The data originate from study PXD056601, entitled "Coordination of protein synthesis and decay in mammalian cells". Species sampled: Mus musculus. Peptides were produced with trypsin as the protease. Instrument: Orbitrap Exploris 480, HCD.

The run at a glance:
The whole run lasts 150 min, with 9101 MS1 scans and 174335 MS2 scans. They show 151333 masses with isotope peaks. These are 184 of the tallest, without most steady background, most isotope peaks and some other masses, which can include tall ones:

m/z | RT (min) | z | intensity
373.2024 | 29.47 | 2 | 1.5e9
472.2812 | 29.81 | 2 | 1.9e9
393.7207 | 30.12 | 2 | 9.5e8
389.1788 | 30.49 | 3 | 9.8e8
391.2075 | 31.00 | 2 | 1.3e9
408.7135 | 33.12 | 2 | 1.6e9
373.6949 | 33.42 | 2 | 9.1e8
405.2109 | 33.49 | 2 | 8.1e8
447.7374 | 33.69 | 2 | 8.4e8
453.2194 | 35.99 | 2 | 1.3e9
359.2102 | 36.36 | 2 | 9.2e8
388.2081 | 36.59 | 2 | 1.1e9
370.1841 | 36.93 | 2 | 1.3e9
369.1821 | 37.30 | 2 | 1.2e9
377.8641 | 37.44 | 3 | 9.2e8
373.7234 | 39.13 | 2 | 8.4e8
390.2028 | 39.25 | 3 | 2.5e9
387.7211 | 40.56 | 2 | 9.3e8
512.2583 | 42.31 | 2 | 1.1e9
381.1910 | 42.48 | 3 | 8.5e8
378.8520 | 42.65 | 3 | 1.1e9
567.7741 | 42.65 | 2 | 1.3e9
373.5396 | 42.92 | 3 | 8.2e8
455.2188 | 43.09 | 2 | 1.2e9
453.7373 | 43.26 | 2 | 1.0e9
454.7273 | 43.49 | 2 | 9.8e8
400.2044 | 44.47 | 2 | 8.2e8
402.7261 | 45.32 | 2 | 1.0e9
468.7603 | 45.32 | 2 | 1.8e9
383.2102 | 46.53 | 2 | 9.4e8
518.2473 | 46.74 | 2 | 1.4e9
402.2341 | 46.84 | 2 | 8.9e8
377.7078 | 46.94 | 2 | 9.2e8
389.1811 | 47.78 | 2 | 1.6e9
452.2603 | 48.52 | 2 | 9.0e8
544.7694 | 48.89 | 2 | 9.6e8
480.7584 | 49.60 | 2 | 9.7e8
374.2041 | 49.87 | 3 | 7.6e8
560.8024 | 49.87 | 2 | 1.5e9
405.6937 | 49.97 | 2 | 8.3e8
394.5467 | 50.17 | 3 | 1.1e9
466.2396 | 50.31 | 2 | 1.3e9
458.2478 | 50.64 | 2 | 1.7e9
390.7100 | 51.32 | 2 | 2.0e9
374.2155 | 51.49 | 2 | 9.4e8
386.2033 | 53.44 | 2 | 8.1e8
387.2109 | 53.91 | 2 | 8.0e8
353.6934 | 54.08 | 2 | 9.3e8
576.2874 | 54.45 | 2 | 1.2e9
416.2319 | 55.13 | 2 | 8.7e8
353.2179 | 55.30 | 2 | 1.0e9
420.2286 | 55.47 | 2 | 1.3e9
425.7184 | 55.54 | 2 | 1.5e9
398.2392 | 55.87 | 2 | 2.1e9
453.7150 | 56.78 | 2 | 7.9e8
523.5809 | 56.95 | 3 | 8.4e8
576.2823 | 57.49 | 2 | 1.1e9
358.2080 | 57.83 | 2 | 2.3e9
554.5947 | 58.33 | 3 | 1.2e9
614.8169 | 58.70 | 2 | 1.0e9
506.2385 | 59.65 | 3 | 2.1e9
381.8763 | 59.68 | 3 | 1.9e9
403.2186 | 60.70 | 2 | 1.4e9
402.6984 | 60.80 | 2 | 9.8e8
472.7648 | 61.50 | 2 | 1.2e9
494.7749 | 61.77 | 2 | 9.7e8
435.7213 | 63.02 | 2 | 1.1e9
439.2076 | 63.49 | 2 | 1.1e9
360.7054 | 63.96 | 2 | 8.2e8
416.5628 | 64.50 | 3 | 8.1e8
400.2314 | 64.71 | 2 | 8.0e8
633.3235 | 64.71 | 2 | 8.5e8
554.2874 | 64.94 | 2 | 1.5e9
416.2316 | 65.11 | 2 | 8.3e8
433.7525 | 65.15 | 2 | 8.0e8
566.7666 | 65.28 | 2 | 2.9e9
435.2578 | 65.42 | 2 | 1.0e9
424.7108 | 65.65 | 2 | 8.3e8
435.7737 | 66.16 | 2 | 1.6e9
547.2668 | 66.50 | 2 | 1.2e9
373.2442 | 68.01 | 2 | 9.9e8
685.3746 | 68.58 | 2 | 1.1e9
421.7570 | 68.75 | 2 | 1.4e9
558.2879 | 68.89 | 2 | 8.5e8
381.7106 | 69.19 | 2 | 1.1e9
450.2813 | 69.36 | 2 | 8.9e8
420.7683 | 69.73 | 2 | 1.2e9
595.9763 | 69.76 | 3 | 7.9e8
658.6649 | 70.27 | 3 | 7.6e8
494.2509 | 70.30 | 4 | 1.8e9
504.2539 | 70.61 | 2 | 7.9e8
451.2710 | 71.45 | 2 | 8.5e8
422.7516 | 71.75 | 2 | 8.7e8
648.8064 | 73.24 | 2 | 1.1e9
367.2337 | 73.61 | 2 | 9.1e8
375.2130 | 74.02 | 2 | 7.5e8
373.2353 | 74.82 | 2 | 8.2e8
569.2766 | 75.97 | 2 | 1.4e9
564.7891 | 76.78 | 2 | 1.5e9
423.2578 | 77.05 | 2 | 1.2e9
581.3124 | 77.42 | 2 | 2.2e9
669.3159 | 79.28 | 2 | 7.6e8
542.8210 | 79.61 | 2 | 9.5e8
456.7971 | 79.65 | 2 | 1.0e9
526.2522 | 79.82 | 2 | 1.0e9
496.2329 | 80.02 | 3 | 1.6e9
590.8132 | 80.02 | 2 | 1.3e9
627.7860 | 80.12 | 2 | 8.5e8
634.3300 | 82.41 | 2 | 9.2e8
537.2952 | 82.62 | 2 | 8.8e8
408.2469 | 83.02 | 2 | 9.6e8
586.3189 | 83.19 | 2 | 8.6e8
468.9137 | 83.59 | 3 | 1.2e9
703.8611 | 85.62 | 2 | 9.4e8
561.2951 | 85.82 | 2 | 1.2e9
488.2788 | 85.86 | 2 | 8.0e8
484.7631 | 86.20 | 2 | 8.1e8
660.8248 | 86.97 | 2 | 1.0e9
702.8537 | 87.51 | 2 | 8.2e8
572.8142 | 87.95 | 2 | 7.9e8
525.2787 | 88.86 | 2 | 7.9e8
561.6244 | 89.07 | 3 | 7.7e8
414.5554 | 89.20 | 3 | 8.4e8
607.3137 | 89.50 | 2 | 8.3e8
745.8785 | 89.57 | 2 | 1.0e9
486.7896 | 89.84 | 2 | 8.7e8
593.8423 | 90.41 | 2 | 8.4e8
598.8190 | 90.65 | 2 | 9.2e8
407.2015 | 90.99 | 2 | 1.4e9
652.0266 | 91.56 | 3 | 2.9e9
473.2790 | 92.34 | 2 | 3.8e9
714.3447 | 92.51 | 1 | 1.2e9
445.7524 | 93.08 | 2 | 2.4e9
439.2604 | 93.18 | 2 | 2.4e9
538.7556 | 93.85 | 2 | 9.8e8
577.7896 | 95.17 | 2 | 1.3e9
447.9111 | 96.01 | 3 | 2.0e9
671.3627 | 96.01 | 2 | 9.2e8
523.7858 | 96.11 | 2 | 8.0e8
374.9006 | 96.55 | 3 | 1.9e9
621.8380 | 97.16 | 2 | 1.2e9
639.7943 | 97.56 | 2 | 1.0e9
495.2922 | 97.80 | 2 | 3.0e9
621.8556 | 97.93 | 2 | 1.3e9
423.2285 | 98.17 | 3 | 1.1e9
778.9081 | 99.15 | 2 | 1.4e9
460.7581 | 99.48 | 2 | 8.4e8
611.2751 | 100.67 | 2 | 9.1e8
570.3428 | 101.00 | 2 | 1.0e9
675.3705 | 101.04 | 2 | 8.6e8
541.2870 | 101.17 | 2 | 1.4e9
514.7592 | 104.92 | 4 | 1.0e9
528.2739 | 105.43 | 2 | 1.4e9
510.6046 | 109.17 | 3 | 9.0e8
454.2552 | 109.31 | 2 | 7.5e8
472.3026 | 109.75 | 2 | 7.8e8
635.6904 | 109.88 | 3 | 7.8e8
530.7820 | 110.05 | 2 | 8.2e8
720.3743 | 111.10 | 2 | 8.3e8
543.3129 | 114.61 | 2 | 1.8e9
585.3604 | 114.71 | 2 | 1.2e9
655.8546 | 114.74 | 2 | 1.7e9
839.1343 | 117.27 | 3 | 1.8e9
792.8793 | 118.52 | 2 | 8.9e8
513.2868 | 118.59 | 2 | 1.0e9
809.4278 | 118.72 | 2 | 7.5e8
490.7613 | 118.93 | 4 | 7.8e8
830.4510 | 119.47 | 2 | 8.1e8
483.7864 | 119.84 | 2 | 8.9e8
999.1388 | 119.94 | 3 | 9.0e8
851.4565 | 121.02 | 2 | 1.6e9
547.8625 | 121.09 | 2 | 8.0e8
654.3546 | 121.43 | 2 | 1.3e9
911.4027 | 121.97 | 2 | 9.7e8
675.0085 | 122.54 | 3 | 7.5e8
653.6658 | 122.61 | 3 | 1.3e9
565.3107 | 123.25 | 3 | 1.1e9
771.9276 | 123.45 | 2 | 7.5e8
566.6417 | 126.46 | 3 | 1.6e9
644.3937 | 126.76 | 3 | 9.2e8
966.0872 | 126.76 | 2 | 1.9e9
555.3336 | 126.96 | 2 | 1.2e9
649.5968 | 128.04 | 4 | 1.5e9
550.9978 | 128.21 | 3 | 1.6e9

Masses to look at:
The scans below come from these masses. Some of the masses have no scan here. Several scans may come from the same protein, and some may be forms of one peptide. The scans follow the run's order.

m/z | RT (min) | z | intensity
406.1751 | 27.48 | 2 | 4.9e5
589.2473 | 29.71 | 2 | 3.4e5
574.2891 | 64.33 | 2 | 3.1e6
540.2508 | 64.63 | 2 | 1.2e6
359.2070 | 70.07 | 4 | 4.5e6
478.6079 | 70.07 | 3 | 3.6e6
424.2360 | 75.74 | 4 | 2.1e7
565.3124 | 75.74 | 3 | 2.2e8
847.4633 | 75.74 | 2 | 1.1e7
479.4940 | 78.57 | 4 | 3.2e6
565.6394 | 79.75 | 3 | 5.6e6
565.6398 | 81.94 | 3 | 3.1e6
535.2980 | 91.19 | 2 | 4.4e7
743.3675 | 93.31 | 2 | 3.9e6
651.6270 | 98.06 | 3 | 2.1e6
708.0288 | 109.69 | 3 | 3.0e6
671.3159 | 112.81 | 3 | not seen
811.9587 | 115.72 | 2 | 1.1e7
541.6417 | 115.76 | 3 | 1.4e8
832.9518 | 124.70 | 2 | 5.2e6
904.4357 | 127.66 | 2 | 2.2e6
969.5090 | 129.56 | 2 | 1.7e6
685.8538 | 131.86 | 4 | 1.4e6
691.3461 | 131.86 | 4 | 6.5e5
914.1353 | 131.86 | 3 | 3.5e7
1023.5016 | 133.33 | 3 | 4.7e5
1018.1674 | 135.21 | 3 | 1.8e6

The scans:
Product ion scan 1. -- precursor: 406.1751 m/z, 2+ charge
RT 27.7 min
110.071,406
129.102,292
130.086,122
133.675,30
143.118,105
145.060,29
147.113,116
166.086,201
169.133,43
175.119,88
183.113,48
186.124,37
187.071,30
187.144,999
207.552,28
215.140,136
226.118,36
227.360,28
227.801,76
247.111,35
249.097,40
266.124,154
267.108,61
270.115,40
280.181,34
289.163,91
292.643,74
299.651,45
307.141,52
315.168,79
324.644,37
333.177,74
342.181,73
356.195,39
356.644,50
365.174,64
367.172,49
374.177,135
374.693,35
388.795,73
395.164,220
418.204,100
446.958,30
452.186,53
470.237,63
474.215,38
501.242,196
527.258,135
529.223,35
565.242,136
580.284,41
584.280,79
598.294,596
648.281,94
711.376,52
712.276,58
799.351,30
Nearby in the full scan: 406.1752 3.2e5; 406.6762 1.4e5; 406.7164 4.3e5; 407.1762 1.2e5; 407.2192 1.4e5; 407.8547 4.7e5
Leading candidate: VM(+15.99)M(+15.99)EGGR
P(correct): 90%
From: Polyadenylate-binding protein 1 (Pabpc1, P29341)
Fragment assignments: y5-CH4SO at 501.24, y5 at 565.24, precursor-CH4SO²⁺ at 374.18, y4 at 418.20, y6-CH4SO at 648.28, y3 at 289.16, y1 at 175.12, y6 at 712.28, y6²⁺ at 356.64, b2-CH4SO at 183.11, y6-CH4SO²⁺ at 324.64, b2 at 247.11

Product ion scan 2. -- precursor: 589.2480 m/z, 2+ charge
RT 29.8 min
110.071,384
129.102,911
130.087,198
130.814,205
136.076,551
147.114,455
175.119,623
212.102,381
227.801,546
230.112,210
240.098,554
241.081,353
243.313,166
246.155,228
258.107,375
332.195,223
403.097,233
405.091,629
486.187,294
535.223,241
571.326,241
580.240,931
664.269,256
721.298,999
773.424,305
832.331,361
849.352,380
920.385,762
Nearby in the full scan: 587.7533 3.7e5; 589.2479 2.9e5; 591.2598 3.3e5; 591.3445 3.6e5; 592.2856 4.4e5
Leading candidate: QEAQGEC(+57.02)EAR
P(correct): 99%
From: Coiled-coil domain-containing protein 102A (Ccdc102a, Q3TMW1)
Fragment assignments: y6 at 721.30, precursor-H2O²⁺ at 580.24, y8 at 920.39, y1 at 175.12, b2-H2O at 240.10, y7 at 849.35, b2 at 258.11, y7-NH3 at 832.33, b2-NH3 at 241.08, y5 at 664.27, y4 at 535.22, y2 at 246.16, a2 at 230.11

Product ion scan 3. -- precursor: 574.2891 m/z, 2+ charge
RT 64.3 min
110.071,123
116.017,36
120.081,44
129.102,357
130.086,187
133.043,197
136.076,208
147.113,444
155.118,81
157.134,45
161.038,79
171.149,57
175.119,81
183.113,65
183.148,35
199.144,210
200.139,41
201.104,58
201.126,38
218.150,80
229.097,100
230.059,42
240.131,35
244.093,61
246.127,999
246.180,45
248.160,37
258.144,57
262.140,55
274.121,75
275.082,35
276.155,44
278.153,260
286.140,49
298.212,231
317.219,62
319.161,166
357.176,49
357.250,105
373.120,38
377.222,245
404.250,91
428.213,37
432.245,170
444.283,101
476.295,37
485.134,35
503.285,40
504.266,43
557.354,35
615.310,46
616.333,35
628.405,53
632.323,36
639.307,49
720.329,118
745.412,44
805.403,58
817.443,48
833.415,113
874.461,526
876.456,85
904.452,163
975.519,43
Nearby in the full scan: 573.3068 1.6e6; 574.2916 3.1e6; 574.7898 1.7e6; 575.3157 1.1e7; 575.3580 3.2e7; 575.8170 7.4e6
Leading candidate: C(+57.02)IGGENLSVAK
P(correct): 99%
From: 26S proteasome non-ATPase regulatory subunit 5 (Psmd5, Q8BJY1)
Fragment assignments: a2 at 246.13, y9 at 874.46, y1 at 147.11, y1-H2O at 129.10, a1 at 133.04, y1-NH3 at 130.09, y4 at 404.25, y2 at 218.15, b2 at 274.12, y3 at 317.22, GGE internal at 244.09, SVA internal at 258.14, ENL internal at 357.18, y8 at 817.44, y2-H2O at 200.14, y2-NH3 at 201.13

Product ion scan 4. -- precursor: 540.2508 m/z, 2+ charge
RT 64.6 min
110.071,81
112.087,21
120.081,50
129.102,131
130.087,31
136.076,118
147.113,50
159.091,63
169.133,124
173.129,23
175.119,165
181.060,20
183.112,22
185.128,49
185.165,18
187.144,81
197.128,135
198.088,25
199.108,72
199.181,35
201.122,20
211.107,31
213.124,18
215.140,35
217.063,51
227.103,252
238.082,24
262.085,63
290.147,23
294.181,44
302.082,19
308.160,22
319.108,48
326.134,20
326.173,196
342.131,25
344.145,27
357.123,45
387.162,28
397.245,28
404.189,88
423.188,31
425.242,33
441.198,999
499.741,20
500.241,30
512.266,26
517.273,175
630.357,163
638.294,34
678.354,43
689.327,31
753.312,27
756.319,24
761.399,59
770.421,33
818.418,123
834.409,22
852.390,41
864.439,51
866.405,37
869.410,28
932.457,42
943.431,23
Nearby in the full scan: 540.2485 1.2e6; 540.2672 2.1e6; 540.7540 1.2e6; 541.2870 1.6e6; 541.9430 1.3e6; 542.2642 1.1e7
Leading candidate: M(+15.99)NGMLLNDR
P(correct): 99%
From: Polyadenylate-binding protein 1 (Pabpc1, P29341) (or a close relative)
Fragment assignments: y4 at 517.27, y1 at 175.12, y5 at 630.36, y7 at 818.42, y3 at 404.19, b2 at 262.09, y6 at 761.40, b3 at 319.11, y8 at 932.46, y3-NH3 at 387.16, b2-CH4SO at 198.09, y2 at 290.15, immonium R-NH3 at 112.09, b3-NH3 at 302.08

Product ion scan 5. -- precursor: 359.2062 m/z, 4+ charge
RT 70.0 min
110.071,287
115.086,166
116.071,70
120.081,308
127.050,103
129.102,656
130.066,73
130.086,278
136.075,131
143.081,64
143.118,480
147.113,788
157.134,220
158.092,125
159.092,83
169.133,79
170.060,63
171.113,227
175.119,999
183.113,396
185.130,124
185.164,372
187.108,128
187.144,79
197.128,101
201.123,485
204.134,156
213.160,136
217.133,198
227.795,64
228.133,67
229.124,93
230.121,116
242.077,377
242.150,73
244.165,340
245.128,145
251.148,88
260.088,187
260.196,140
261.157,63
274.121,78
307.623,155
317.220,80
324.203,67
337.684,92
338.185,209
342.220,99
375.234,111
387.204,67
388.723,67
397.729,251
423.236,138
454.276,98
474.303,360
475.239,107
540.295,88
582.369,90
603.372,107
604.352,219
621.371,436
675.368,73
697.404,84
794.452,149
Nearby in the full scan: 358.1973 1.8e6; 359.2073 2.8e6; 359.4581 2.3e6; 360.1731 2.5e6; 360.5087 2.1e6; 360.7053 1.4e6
Leading candidate: VAALGLDPDKHLGK
P(correct): 99%
From: Diphthine--ammonia ligase (Dph6, Q9CQ28)
Fragment assignments: y1 at 147.11, y1-H2O at 129.10, a2 at 143.12, immonium H at 110.07, y1-NH3 at 130.09, y7²⁺ at 397.73, b2 at 171.11, y2 at 204.13, y7 at 794.45, y2-NH3 at 187.11, y4 at 454.28, y5 at 582.37, y10²⁺ at 540.30, y6 at 697.40, y3 at 317.22, b3 at 242.15, y7-H2O²⁺ at 388.72

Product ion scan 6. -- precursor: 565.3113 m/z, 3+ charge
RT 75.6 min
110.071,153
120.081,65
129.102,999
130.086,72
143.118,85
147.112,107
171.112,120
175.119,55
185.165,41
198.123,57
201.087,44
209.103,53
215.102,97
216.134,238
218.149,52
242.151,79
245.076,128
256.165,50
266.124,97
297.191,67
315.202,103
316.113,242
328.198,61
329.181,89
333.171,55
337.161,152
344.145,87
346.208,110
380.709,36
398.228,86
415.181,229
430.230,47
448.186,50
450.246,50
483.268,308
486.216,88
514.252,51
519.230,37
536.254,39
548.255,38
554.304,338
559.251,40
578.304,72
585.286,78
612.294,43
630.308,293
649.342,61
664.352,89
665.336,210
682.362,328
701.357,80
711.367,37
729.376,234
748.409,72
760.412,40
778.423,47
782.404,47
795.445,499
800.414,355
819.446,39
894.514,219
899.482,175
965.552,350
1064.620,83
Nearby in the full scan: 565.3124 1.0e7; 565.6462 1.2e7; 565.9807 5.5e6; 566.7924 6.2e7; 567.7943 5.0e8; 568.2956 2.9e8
Leading candidate: SKVDEAVAVLQAHQAK
P(correct): 99%
From: Polyadenylate-binding protein 1 (Pabpc1, P29341)
Fragment assignments: y1-H2O at 129.10, y7 at 795.45, b8 at 800.41, y9 at 965.55, y5 at 554.30, y6 at 682.36, y4 at 483.27, b6 at 630.31, DEA internal at 316.11, b2 at 216.13, b7 at 729.38, VDEA internal at 415.18, y8 at 894.51, y6-NH3 at 665.34, b9 at 899.48, immonium H at 110.07, QAH internal at 337.16, DE internal at 245.08, AV internal at 171.11, y3 at 346.21, y1 at 147.11, b3 at 315.20, HQ internal at 266.12, VD internal at 215.10, y3-NH3 at 329.18, VDE internal at 344.15, y7²⁺ at 398.23, AV-CO internal at 143.12, y10 at 1064.62, LQ internal at 242.15, y1-NH3 at 130.09, b3-H2O at 297.19, y3-H2O at 328.20, b2-H2O at 198.12, y6-NH3²⁺ at 333.17, AH internal at 209.10, y2 at 218.15, b9²⁺ at 450.25, b4 at 430.23, y7-NH3 at 778.42, b8-H2O at 782.40, EA internal at 201.09, b6-H2O at 612.29, b7-H2O at 711.37

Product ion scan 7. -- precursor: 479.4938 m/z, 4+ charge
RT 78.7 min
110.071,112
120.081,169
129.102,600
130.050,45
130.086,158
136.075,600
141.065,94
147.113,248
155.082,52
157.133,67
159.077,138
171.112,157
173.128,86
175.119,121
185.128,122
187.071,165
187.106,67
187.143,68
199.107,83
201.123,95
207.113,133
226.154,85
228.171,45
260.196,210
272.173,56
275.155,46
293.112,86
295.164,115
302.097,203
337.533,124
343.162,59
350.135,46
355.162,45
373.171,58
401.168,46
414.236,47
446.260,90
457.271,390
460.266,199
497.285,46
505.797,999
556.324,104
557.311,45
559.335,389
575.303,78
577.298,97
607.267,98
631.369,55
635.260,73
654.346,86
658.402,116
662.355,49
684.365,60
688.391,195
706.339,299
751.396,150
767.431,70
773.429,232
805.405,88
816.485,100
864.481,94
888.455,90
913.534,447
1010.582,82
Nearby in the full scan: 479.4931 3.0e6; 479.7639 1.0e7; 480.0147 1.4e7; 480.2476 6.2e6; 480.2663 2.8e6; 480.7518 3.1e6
Leading candidate: AYTDAASLEAHLSTHTVK
P(correct): 60%
Lower-ranked matches: ESETTREAFPELKSYK, 15%
Different peptides fit this precursor.
From: Zinc finger protein 384 (Zfp384, Q3U1E7), if the peptide is right
Fragment assignments for the first candidate: y1-H2O at 129.10, immonium Y at 136.08, y1 at 147.11, y1-NH3 at 130.09, a2 at 207.11, immonium H at 110.07, y6-H2O at 654.35, y7-H2O at 767.43, y9²⁺ at 497.29
Apparently also in the isolation window: VKGEYEVTPPKLEGELK, 4+, precursor 479.76. Ions: b2 at 228.17, y2 at 260.20, b4 at 414.24, y4 at 446.26, y5 at 575.30, b5 at 577.30, y6 at 688.39, b6 at 706.34, b7 at 805.41, y7 at 816.49, y8 at 913.53, y9 at 1010.58

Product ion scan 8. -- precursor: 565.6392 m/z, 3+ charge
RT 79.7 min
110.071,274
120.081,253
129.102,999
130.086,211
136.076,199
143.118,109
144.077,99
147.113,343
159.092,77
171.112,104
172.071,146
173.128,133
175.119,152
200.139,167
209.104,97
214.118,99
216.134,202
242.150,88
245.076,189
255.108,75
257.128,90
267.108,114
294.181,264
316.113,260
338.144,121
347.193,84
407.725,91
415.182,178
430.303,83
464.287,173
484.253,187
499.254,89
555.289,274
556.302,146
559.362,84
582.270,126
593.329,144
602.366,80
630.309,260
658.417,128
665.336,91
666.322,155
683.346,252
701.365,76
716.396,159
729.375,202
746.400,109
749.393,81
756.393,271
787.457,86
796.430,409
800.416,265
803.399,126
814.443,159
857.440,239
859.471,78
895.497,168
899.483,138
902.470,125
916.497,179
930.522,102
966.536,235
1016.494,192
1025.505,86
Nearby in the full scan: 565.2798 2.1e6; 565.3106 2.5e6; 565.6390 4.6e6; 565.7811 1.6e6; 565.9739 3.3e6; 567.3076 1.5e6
Relative to scan 6, the neutral mass is about 0.98 Da heavier. The peaks in common include scan 6's b2, b6, b7, b8, b9 and y1. Moved by the same mass: scan 6's y3 to 347.19, y4 to 484.25, y5 to 555.29, y6 to 683.35, y7 to 796.43.
Leading candidate: SKVDEAVAVLQAHQ(+0.98)AK
P(correct): 98%
From: Polyadenylate-binding protein 1 (Pabpc1, P29341)
Fragment assignments: y1-H2O at 129.10, y7 at 796.43, y1 at 147.11, immonium H at 110.07, y5 at 555.29, b8 at 800.42, DEA internal at 316.11, b6 at 630.31, y6 at 683.35, y9 at 966.54, y1-NH3 at 130.09, b2 at 216.13, b7 at 729.38, y4 at 484.25, VDEA internal at 415.18, y8 at 895.50, y2-H2O at 200.14, y6-NH3 at 666.32, b9 at 899.48, AHQ(+0.98) internal at 338.14, AVA internal at 242.15, y3 at 347.19

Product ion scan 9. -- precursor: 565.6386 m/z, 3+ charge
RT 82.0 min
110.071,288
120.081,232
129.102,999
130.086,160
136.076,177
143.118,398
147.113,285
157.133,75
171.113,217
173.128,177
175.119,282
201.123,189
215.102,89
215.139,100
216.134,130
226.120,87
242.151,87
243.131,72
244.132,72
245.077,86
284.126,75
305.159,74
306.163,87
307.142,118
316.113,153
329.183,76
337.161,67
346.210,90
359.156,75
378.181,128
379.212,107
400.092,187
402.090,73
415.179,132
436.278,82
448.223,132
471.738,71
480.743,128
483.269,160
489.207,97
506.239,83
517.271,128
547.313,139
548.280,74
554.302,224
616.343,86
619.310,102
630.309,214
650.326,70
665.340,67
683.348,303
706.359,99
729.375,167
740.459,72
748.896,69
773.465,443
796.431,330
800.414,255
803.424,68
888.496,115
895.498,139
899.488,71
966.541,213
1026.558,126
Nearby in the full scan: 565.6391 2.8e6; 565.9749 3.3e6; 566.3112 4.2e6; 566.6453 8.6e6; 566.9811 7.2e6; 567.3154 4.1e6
Same precursor as scan 8, but 2 min later. A modification may sit on another residue here, which would move the fragments between the two sites. The peaks in common include scan 8's b7, b8, b9, y1, y6, y7, y8 and y9.
Leading candidate: SKVDEAVAVLQ(+0.98)AHQAK
P(correct): 99%
From: Polyadenylate-binding protein 1 (Pabpc1, P29341)
Fragment assignments: y1-H2O at 129.10, y7 at 796.43, y6 at 683.35, immonium H at 110.07, y1 at 147.11, b8 at 800.41, y5 at 554.30, b6 at 630.31, y9 at 966.54, y2-NH3 at 201.12, b7 at 729.38, y4 at 483.27, y1-NH3 at 130.09, DEA internal at 316.11, y8 at 895.50, VDEA internal at 415.18, b2 at 216.13, b6-NH3²⁺ at 307.14, y3 at 346.21, AVA internal at 242.15, y3-NH3 at 329.18, b9 at 899.49, AHQ internal at 337.16

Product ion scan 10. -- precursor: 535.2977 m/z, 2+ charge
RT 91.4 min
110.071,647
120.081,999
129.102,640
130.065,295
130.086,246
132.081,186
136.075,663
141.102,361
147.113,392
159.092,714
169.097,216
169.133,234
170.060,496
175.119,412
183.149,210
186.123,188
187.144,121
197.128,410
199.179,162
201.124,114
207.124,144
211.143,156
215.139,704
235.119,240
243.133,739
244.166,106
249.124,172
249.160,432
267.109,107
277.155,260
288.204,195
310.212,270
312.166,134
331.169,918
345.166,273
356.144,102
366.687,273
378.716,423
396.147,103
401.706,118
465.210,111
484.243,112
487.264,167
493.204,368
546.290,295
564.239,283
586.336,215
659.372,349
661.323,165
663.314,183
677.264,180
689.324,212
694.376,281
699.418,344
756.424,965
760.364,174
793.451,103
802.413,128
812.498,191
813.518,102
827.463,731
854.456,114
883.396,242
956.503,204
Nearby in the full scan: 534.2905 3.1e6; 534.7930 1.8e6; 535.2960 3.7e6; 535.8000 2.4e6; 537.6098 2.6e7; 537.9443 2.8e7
Leading candidate: LEAPLEELR
P(correct): 99%
From: 26S proteasome non-ATPase regulatory subunit 5 (Psmd5, Q8BJY1)
Fragment assignments: y6 at 756.42, b2 at 243.13, y7 at 827.46, a2 at 215.14, y6²⁺ at 378.72, y1 at 175.12, y5 at 659.37, y4 at 546.29, y8 at 956.50, y2 at 288.20

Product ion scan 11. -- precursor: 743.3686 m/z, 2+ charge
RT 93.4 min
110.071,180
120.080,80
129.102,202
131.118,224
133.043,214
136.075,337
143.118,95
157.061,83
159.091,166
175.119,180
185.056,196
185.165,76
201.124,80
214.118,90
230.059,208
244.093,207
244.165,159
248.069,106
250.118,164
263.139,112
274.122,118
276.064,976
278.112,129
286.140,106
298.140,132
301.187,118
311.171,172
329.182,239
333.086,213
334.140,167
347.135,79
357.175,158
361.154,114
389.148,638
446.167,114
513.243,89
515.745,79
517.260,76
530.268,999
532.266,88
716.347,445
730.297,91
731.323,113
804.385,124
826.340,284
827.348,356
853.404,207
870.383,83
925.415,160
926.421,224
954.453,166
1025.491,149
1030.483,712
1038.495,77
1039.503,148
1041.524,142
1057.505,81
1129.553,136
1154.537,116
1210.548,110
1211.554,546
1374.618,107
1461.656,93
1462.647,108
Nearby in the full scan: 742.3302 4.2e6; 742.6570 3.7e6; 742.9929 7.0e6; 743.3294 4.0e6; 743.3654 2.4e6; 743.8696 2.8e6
Leading candidate: ADGIVPETWTDGPK
P(correct): 90%
From: Large ribosomal subunit protein uL24m (Mrpl24, Q9CQ06)
Fragment assignments: y9 at 1030.48, a4 at 329.18, b3 at 244.09, y1-H2O at 129.10, immonium W at 159.09, y2 at 244.17, b4 at 357.18, y10 at 1129.55, y7 at 804.39, y3 at 301.19, y9²⁺ at 515.75, y5 at 517.26
Apparently also in the isolation window: C(+57.02)DLVNYSYGEATHWPNSGR, 3+, precursor 742.66. Ions: y1 at 175.12, b2 at 276.06, b3 at 389.15, y5 at 530.27, y6 at 716.35, y7 at 853.40, y8 at 954.45, y9 at 1025.49, y10 at 1154.54, y11 at 1211.55, y12 at 1374.62, y13 at 1461.66

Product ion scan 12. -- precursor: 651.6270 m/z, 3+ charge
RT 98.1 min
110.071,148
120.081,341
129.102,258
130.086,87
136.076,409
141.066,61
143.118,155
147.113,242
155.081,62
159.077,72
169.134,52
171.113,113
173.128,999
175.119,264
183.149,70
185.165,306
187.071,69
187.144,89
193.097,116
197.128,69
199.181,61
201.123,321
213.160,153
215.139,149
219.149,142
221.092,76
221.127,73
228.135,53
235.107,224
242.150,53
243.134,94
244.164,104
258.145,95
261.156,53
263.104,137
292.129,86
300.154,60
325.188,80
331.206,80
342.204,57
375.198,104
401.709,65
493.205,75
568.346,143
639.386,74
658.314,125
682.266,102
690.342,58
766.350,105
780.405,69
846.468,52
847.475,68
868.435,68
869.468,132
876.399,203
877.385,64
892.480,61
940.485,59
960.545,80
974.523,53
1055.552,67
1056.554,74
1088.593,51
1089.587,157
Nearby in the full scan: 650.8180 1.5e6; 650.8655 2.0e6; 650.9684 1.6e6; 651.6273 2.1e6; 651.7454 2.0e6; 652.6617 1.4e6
Leading candidate: SLGYAYVNFQQPADAER with an aluminium ion in place of three protons (+23.958 Da); the site is not settled
P(correct): 40%
From: Polyadenylate-binding protein 1 (Pabpc1, P29341), if the peptide is right
Fragment assignments: a2 at 173.13, immonium Y at 136.08, immonium F at 120.08, b2 at 201.12, y1 at 175.12, y3 at 375.20, b3 at 258.15, GYA internal at 292.13

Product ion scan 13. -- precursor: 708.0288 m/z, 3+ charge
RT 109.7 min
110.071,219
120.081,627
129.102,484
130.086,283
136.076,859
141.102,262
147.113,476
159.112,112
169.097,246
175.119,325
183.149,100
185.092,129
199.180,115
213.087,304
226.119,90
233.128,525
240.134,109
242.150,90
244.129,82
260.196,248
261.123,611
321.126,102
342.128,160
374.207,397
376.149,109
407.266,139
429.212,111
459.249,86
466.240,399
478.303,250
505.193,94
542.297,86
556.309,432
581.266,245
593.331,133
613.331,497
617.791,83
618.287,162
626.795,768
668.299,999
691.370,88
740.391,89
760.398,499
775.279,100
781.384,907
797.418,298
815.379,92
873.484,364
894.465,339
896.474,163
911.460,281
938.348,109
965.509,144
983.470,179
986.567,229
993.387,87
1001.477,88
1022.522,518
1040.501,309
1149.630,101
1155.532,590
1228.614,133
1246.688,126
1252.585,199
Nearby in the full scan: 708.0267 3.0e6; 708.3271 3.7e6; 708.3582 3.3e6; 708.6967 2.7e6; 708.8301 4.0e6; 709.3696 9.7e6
Leading candidate: EKEEIEGVSVGAILSDYQR
P(correct): 99%
From: Diphthine--ammonia ligase (Dph6, Q9CQ28)
Fragment assignments: y5 at 668.30, y6 at 781.38, immonium Y at 136.08, y9 at 1022.52, y3 at 466.24, y7 at 894.47, y1 at 175.12, y4 at 581.27, b9-H2O at 983.47, y8 at 965.51, b12 at 1228.61, b3-H2O²⁺ at 185.09, b2-H2O at 240.13, b7 at 815.38, GVS-H2O internal at 226.12, GAI internal at 242.15, b9 at 1001.48, GVS internal at 244.13
Apparently also in the isolation window: YPDENGFDAFLK, 2+, precursor 708.33. Ions: y1 at 147.11, y2 at 260.20, b2 at 261.12, b3 at 376.15, y3 at 407.27, y4 at 478.30, b4 at 505.19, y5 at 593.33, y7 at 797.42, y8 at 911.46, b8 at 938.35, y9 at 1040.50, y10 at 1155.53, y11 at 1252.59

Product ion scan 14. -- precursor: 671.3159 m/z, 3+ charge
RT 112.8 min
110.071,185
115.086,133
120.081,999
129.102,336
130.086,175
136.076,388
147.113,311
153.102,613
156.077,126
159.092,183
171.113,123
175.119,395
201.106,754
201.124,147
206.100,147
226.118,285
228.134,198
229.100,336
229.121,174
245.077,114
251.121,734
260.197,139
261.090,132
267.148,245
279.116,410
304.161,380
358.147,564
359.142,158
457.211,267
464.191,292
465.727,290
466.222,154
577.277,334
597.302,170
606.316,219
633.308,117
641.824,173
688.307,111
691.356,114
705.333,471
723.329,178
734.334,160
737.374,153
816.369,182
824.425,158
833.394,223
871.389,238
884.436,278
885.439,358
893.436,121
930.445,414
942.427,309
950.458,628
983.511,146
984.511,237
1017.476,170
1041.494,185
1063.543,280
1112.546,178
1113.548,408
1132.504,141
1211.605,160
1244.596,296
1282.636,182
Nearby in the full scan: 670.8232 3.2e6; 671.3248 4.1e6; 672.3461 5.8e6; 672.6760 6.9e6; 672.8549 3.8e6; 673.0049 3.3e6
Leading candidate: FFGNLAVMDSPQQIC(+57.02)ER
P(correct): 99%
From: 26S proteasome non-ATPase regulatory subunit 5 (Psmd5, Q8BJY1)
Fragment assignments: immonium F at 120.08, y5 at 705.33, y7 at 930.45, y1 at 175.12, y2 at 304.16, y4 at 577.28, y3 at 464.19, y7²⁺ at 465.73, y7-NH3²⁺ at 457.21, a2 at 267.15, y6 at 833.39, y6-NH3 at 816.37, y8 at 1017.48, y9 at 1132.50, b6-NH3 at 633.31, y5-NH3 at 688.31

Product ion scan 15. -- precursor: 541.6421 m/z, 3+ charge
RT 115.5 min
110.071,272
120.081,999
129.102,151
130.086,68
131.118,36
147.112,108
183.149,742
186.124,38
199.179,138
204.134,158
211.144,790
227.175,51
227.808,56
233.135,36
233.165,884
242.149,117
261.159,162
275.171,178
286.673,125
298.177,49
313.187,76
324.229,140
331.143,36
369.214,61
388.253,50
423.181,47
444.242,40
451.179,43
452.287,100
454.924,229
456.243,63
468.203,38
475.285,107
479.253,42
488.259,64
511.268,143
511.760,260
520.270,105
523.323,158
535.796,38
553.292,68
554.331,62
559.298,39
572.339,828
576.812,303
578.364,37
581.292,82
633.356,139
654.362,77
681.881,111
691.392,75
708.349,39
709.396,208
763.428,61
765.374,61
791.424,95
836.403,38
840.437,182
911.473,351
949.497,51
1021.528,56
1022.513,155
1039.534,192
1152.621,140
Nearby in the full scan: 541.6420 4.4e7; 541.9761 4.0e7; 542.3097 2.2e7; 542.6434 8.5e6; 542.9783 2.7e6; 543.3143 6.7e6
Leading candidate: LFPLIQAMHPSLAGK
P(correct): 99%
From: Polyadenylate-binding protein 1 (Pabpc1, P29341)
Fragment assignments: immonium F at 120.08, a2 at 233.17, y6 at 572.34, PL internal at 211.14, PL-CO internal at 183.15, y9 at 911.47, y11²⁺ at 576.81, immonium H at 110.07, y10-NH3²⁺ at 511.76, y13³⁺ at 454.92, y7 at 709.40, y10 at 1039.53, y8 at 840.44, y3 at 275.17, b2 at 261.16, PLIQA internal at 523.32, y2 at 204.13, y10-NH3 at 1022.51, y1-H2O at 129.10, y10-H2O²⁺ at 511.27, y11 at 1152.62, PLI internal at 324.23, y12²⁺ at 633.36, LI-CO internal at 199.18, y6²⁺ at 286.67, IQ internal at 242.15, y13²⁺ at 681.88, y1 at 147.11, y5 at 475.29, y10²⁺ at 520.27, PLIQ internal at 452.29, PLIQAM internal at 654.36, IQA internal at 313.19, y7-H2O at 691.39, y1-NH3 at 130.09, y9²⁺ at 456.24, y6-H2O at 554.33, PSLA internal at 369.21, y10-H2O at 1021.53, LI internal at 227.18, y4 at 388.25, PSL internal at 298.18, y2-H2O at 186.12, QAMH internal at 468.20, QAM internal at 331.14

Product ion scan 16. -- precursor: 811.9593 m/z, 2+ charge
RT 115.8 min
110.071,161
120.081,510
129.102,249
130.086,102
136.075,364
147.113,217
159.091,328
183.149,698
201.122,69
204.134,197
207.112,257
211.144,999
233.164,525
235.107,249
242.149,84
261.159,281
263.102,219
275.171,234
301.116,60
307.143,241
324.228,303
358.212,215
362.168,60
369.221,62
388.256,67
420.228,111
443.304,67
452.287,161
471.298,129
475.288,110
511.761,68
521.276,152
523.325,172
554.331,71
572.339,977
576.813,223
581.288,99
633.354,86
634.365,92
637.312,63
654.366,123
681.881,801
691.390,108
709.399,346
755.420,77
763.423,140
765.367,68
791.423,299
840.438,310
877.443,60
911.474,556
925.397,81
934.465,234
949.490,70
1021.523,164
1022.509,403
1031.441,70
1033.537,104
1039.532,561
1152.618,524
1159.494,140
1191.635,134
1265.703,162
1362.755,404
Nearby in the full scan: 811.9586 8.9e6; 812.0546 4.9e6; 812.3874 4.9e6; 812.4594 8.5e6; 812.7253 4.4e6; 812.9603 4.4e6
The same neutral mass as scan 15, at another charge and at about the same time. Shared peaks include scan 15's y7, y8, y9, y10, y11, y11²⁺, y12²⁺ and y13²⁺.
Leading candidate: LFPLIQAMHPSLAGK
P(correct): 99%
From: Polyadenylate-binding protein 1 (Pabpc1, P29341)
Fragment assignments: PL internal at 211.14, y6 at 572.34, y13²⁺ at 681.88, PL-CO internal at 183.15, y10 at 1039.53, y9 at 911.47, a2 at 233.16, y11 at 1152.62, immonium F at 120.08, y13 at 1362.76, y10-NH3 at 1022.51, y7 at 709.40, y8 at 840.44, PLI internal at 324.23, b2 at 261.16, y1-H2O at 129.10, y3 at 275.17, y11²⁺ at 576.81, y1 at 147.11, b3 at 358.21, y2 at 204.13, PLIQA internal at 523.33, y10-H2O at 1021.52, y12 at 1265.70, PLIQ internal at 452.29, immonium H at 110.07, b4 at 471.30, PLIQAM internal at 654.37, y5 at 475.29, y7-H2O at 691.39, y1-NH3 at 130.09, y12²⁺ at 633.35, IQ internal at 242.15, y14²⁺ at 755.42, y6-H2O at 554.33, SL internal at 201.12, y10-NH3²⁺ at 511.76, y4 at 388.26, a4 at 443.30
Apparently also in the isolation window: AYWQVHMDQLEVGNELTLC(+57.02)K, 3+, precursor 812.06. Ions: b2 at 235.11, y2 at 307.14, y3 at 420.23, y4 at 521.28, y7 at 877.44, y8 at 934.47, b8 at 1031.44, y9 at 1033.54, b9 at 1159.49

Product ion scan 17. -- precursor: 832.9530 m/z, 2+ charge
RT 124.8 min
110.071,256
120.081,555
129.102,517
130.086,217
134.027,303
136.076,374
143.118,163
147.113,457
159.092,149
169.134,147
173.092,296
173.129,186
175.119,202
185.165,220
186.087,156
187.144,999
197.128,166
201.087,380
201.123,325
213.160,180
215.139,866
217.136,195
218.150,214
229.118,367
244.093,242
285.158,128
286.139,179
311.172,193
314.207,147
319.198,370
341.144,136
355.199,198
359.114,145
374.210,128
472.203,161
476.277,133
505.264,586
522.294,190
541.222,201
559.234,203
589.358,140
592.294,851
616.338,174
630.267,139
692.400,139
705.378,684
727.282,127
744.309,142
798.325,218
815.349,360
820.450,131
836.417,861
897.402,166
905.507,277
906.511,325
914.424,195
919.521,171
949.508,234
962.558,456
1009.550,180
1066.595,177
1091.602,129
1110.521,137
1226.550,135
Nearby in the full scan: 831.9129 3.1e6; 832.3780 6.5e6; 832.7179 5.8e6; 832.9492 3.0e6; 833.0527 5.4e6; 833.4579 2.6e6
Leading candidate: TLVEMEPYLLELSK
P(correct): 90%
From: Diphthine--ammonia ligase (Dph6, Q9CQ28)
Fragment assignments: a2 at 187.14, b2 at 215.14, y1-H2O at 129.10, y1 at 147.11, y8 at 962.56, immonium Y at 136.08, y1-NH3 at 130.09, PYLLE internal at 616.34, b2-H2O at 197.13, b3 at 314.21, y5 at 589.36, y4 at 476.28, y9 at 1091.60, PYL internal at 374.21
Apparently also in the isolation window: SALTVQFVQGIFVEK, 2+, precursor 833.46. Ions: y4 at 522.29, y6 at 692.40, y8 at 919.52, y9 at 1066.60

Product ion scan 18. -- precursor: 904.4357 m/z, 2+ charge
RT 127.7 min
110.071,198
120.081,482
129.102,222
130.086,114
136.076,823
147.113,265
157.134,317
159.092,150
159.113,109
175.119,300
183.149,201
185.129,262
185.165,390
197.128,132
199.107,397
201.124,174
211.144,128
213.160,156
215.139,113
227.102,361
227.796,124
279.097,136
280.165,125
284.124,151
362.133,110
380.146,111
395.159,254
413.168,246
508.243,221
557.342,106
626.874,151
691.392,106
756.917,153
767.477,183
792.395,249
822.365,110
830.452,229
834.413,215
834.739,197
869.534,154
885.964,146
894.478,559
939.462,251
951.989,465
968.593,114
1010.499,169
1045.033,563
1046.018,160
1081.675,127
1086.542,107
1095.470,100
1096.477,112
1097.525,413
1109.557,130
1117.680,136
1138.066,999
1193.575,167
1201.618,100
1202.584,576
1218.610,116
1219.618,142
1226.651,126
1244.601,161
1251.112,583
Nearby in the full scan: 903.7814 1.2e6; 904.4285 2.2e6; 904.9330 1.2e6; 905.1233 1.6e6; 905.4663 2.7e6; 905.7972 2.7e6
Leading candidate: unidentified

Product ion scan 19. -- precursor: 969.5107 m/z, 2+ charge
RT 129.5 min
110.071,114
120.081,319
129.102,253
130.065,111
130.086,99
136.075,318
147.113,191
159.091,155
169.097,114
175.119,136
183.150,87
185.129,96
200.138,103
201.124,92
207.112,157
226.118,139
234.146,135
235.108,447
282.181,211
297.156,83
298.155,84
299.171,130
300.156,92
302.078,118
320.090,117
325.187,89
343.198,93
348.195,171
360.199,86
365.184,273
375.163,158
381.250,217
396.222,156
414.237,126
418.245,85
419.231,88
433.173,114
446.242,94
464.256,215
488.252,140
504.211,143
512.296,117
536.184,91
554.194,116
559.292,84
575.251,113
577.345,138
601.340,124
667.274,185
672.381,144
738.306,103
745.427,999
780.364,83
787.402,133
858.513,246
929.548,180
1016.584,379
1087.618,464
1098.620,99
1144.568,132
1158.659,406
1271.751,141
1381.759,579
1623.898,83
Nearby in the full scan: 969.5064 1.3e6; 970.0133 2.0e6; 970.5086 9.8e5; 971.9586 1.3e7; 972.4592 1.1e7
Leading candidate: YAIC(+57.02)SALAASALPALVMSK isolated at M+1
P(correct): 90%
From: Large ribosomal subunit protein uL4 (Rpl4, Q9D8E6)
Fragment assignments: y7 at 745.43, y11 at 1087.62, b2 at 235.11, y12 at 1158.66, y10 at 1016.58, immonium Y at 136.08, y3 at 365.18, y1-H2O at 129.10, y8 at 858.51, PALV internal at 381.25, y4 at 464.26, ALP internal at 282.18, y1 at 147.11, y9 at 929.55, b3 at 348.20, a2 at 207.11, y13 at 1271.75, y5 at 577.35, y2 at 234.15, PA internal at 169.10, y1-NH3 at 130.09, AI internal at 185.13, y4-H2O at 446.24, SALA internal at 343.20

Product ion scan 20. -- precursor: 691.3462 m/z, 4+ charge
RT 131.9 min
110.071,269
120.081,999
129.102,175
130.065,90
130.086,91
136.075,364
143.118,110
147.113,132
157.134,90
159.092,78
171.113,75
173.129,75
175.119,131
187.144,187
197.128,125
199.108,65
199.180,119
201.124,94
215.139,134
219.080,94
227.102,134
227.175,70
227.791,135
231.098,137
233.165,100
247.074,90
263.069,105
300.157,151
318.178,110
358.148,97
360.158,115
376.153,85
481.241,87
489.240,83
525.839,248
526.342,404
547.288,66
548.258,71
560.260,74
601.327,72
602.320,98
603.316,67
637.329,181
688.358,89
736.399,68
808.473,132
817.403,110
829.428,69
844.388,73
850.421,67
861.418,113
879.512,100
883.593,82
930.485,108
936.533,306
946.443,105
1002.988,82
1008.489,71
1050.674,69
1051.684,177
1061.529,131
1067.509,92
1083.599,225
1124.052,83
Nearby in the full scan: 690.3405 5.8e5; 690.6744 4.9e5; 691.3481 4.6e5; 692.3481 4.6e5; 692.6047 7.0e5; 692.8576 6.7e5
Leading candidate: ITGMLLEIDNSELLHMLESPESLR + a sodium ion in place of a proton (+21.982 Da) (site open)
P(correct): 90%
From: Polyadenylate-binding protein 1 (Pabpc1, P29341)
Fragment assignments: immonium H at 110.07, a2 at 187.14, b2 at 215.14, y1 at 175.12, y9 at 1061.53, b2-H2O at 197.13, y7 at 817.40, y8 at 930.49, y16²⁺ at 946.44, y18²⁺ at 1067.51, y6 at 688.36, y19²⁺ at 1124.05, y17²⁺ at 1002.99, y5 at 601.33, b9 at 1008.49

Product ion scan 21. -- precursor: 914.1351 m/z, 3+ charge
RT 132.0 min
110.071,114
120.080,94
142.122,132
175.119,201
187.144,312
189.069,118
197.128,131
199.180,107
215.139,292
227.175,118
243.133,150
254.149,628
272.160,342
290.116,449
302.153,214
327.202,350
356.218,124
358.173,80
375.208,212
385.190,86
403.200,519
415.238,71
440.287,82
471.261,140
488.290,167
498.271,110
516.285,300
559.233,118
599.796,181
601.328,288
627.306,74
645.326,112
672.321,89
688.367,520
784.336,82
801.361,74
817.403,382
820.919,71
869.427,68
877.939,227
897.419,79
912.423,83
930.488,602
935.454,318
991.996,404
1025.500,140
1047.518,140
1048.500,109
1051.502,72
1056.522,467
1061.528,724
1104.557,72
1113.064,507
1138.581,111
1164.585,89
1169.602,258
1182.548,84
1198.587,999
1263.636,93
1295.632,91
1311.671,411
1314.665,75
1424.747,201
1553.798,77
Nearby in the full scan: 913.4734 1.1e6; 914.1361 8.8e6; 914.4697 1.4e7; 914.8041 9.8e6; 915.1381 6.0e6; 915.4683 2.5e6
Compared with scan 20, the neutral mass is about 21.97 Da lighter. The peaks in common include that scan's b2, y1, y5, y6, y7, y8 and y9. Shifted by that mass, divided by the ion's charge: that scan's y16²⁺ to 935.45, y17²⁺ to 992.00, y18²⁺ to 1056.52, y19²⁺ to 1113.06.
Leading candidate: ITGMLLEIDNSELLHMLESPESLR
P(correct): 99%
From: Polyadenylate-binding protein 1 (Pabpc1, P29341)
Fragment assignments: y10 at 1198.59, y9 at 1061.53, b3-H2O at 254.15, y8 at 930.49, y6 at 688.37, b4 at 403.20, y19²⁺ at 1113.06, y18²⁺ at 1056.52, TGM internal at 290.12, y11 at 1311.67, y17²⁺ at 992.00, y7 at 817.40, b3 at 272.16, y16²⁺ at 935.45, a2 at 187.14, b5 at 516.29, b2 at 215.14, y5 at 601.33, y20²⁺ at 1169.60, y15²⁺ at 877.94, GML internal at 302.15, a4 at 375.21, y1 at 175.12, y12 at 1424.75, y10²⁺ at 599.80, a5 at 488.29, LE internal at 243.13, y18-H2O²⁺ at 1047.52, b2-H2O at 197.13, LLE internal at 356.22, LL internal at 227.18, GM internal at 189.07, immonium H at 110.07, b5-H2O at 498.27, LL-CO internal at 199.18, y22²⁺ at 1263.64, b4-H2O at 385.19, y13 at 1553.80, y14²⁺ at 820.92, GMLL internal at 415.24, y15-NH3²⁺ at 869.43

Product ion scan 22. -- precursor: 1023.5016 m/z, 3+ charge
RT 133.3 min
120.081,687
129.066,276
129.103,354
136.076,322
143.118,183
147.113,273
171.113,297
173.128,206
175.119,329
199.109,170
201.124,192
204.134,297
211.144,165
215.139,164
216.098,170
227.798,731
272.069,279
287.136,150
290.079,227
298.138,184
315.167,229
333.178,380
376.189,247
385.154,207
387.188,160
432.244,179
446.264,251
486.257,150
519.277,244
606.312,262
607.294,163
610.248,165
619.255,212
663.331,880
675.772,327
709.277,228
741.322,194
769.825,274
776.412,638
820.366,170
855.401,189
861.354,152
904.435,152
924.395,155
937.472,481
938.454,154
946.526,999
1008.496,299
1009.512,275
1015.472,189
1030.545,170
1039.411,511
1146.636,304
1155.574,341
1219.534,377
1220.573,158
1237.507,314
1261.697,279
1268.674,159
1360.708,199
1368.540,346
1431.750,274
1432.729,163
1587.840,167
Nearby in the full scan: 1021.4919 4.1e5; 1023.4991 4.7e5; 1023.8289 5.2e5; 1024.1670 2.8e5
Leading candidate: VFEM(+15.99)ADSQDPTMIGVAVDTVGILGSSVEGK
P(correct): 99%
From: 26S proteasome non-ATPase regulatory subunit 5 (Psmd5, Q8BJY1)
Fragment assignments: y10 at 946.53, y7 at 663.33, immonium F at 120.08, y8 at 776.41, b9 at 1039.41, y3 at 333.18, y1-H2O at 129.10, b12 at 1368.54, b11 at 1237.51, y12 at 1146.64, IG internal at 171.11, y2 at 204.13, y15 at 1431.75, y1 at 147.11, y6 at 606.31, b3 at 376.19, y5 at 519.28, y3-H2O at 315.17, b6 at 709.28, TV-CO internal at 173.13, y14 at 1360.71, TV internal at 201.12, IG-CO internal at 143.12, y4 at 432.24, PT internal at 199.11, SQ internal at 216.10, y17 at 1587.84, AVDT internal at 387.19, b8 at 924.40

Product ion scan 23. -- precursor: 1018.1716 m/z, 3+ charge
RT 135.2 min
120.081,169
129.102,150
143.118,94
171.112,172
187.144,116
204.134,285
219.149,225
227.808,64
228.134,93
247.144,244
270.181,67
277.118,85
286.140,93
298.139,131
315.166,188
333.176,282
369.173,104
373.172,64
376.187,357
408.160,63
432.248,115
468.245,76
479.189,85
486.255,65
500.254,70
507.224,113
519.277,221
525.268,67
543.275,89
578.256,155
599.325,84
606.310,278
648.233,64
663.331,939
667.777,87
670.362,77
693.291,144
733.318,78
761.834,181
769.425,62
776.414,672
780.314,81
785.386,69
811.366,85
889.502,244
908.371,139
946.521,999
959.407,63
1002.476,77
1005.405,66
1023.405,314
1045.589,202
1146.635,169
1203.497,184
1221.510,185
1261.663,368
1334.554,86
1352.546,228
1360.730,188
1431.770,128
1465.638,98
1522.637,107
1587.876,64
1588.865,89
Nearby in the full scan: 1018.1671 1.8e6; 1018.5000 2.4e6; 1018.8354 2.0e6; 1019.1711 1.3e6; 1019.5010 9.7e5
Compared with scan 22, this peptide measures about 15.99 Da lighter. Shared peaks include that scan's y5, y6, y7, y8, y10, y12, y14 and y15. Shifted by that mass: scan 22's b6 to 693.29, b9 to 1023.41, b11 to 1221.51, b12 to 1352.55.
Leading candidate: VFEMADSQDPTMIGVAVDTVGILGSSVEGK
P(correct): 90%
From: 26S proteasome non-ATPase regulatory subunit 5 (Psmd5, Q8BJY1)
Fragment assignments: y10 at 946.52, y7 at 663.33, y8 at 776.41, y13 at 1261.66, b3 at 376.19, b9 at 1023.41, y2 at 204.13, y3 at 333.18, y6 at 606.31, y9 at 889.50, b2 at 247.14, b12 at 1352.55, a2 at 219.15, y5 at 519.28, y11 at 1045.59, y3-H2O at 315.17, y14 at 1360.73, b11 at 1221.51, b11-H2O at 1203.50, IG internal at 171.11, immonium F at 120.08, y12 at 1146.64, y1-H2O at 129.10, b6 at 693.29, y15 at 1431.77, y4 at 432.25, b4 at 507.22, b13 at 1465.64, IG-CO internal at 143.12, AVD internal at 286.14, GVA internal at 228.13, FE internal at 277.12, PTMIGV internal at 599.33, PTMIG internal at 500.25, IGV internal at 270.18, b9-H2O at 1005.41, DTVG internal at 373.17, FEM internal at 408.16

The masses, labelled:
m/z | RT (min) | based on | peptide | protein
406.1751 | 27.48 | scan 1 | VM(+15.99)M(+15.99)EGGR | Pabpc1
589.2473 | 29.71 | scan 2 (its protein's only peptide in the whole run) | QEAQGEC(+57.02)EAR | Ccdc102a (rests on one peptide)
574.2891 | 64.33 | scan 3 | C(+57.02)IGGENLSVAK | Psmd5
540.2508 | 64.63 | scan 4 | M(+15.99)NGMLLNDR | Pabpc1 (or a close relative)
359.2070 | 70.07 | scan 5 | VAALGLDPDKHLGK | Dph6
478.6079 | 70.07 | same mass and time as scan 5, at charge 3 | VAALGLDPDKHLGK | Dph6
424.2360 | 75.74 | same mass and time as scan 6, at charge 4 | SKVDEAVAVLQAHQAK | Pabpc1
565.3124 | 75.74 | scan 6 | SKVDEAVAVLQAHQAK | Pabpc1
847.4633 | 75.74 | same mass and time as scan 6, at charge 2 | SKVDEAVAVLQAHQAK | Pabpc1
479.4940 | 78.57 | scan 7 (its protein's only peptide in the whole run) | AYTDAASLEAHLSTHTVK (uncertain) | Zfp384, if the peptide is right (rests on one peptide)
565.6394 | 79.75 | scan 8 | SKVDEAVAVLQAHQ(+0.98)AK | Pabpc1
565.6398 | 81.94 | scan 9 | SKVDEAVAVLQ(+0.98)AHQAK | Pabpc1
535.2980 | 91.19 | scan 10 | LEAPLEELR | Psmd5
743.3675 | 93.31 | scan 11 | ADGIVPETWTDGPK | Mrpl24
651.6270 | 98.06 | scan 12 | SLGYAYVNFQQPADAER plus an aluminium ion in place of three protons (+23.958 Da), site not determined (only a guess) | Pabpc1, if the peptide is right
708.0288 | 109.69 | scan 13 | EKEEIEGVSVGAILSDYQR | Dph6
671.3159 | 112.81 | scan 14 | FFGNLAVMDSPQQIC(+57.02)ER | Psmd5
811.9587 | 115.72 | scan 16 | LFPLIQAMHPSLAGK | Pabpc1
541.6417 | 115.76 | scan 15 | LFPLIQAMHPSLAGK | Pabpc1
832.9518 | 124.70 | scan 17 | TLVEMEPYLLELSK | Dph6
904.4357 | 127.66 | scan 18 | unknown | -
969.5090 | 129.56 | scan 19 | YAIC(+57.02)SALAASALPALVMSK isolated at M+1 | Rpl4
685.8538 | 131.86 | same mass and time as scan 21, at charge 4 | ITGMLLEIDNSELLHMLESPESLR | Pabpc1
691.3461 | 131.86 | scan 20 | ITGMLLEIDNSELLHMLESPESLR, carrying a sodium ion in place of a proton (+21.982 Da) at an undetermined site | Pabpc1
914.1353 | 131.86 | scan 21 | ITGMLLEIDNSELLHMLESPESLR | Pabpc1
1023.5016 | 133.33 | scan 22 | VFEM(+15.99)ADSQDPTMIGVAVDTVGILGSSVEGK | Psmd5
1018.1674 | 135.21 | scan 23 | VFEMADSQDPTMIGVAVDTVGILGSSVEGK | Psmd5

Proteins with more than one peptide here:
- Scans 1, 4, 6, 8, 9, 15, 16, 20 and 21: 5 peptides of Polyadenylate-binding protein 1 (Pabpc1, P29341). These scans cover residues 158-166, 325-331 and 566-620 of its 636 residues. 1 of the peptides could also come from a close relative. Scan 12 may belong here too.
- Scans 3, 10, 14, 22 and 23: 4 peptides of 26S proteasome non-ATPase regulatory subunit 5 (Psmd5, Q8BJY1). These scans cover residues 15-23, 133-143, 276-292 and 300-329 of its 504 residues.
- Scans 5, 13 and 17: 3 peptides of Diphthine--ammonia ligase (Dph6, Q9CQ28). These scans cover residues 105-123 and 165-192 of its 267 residues.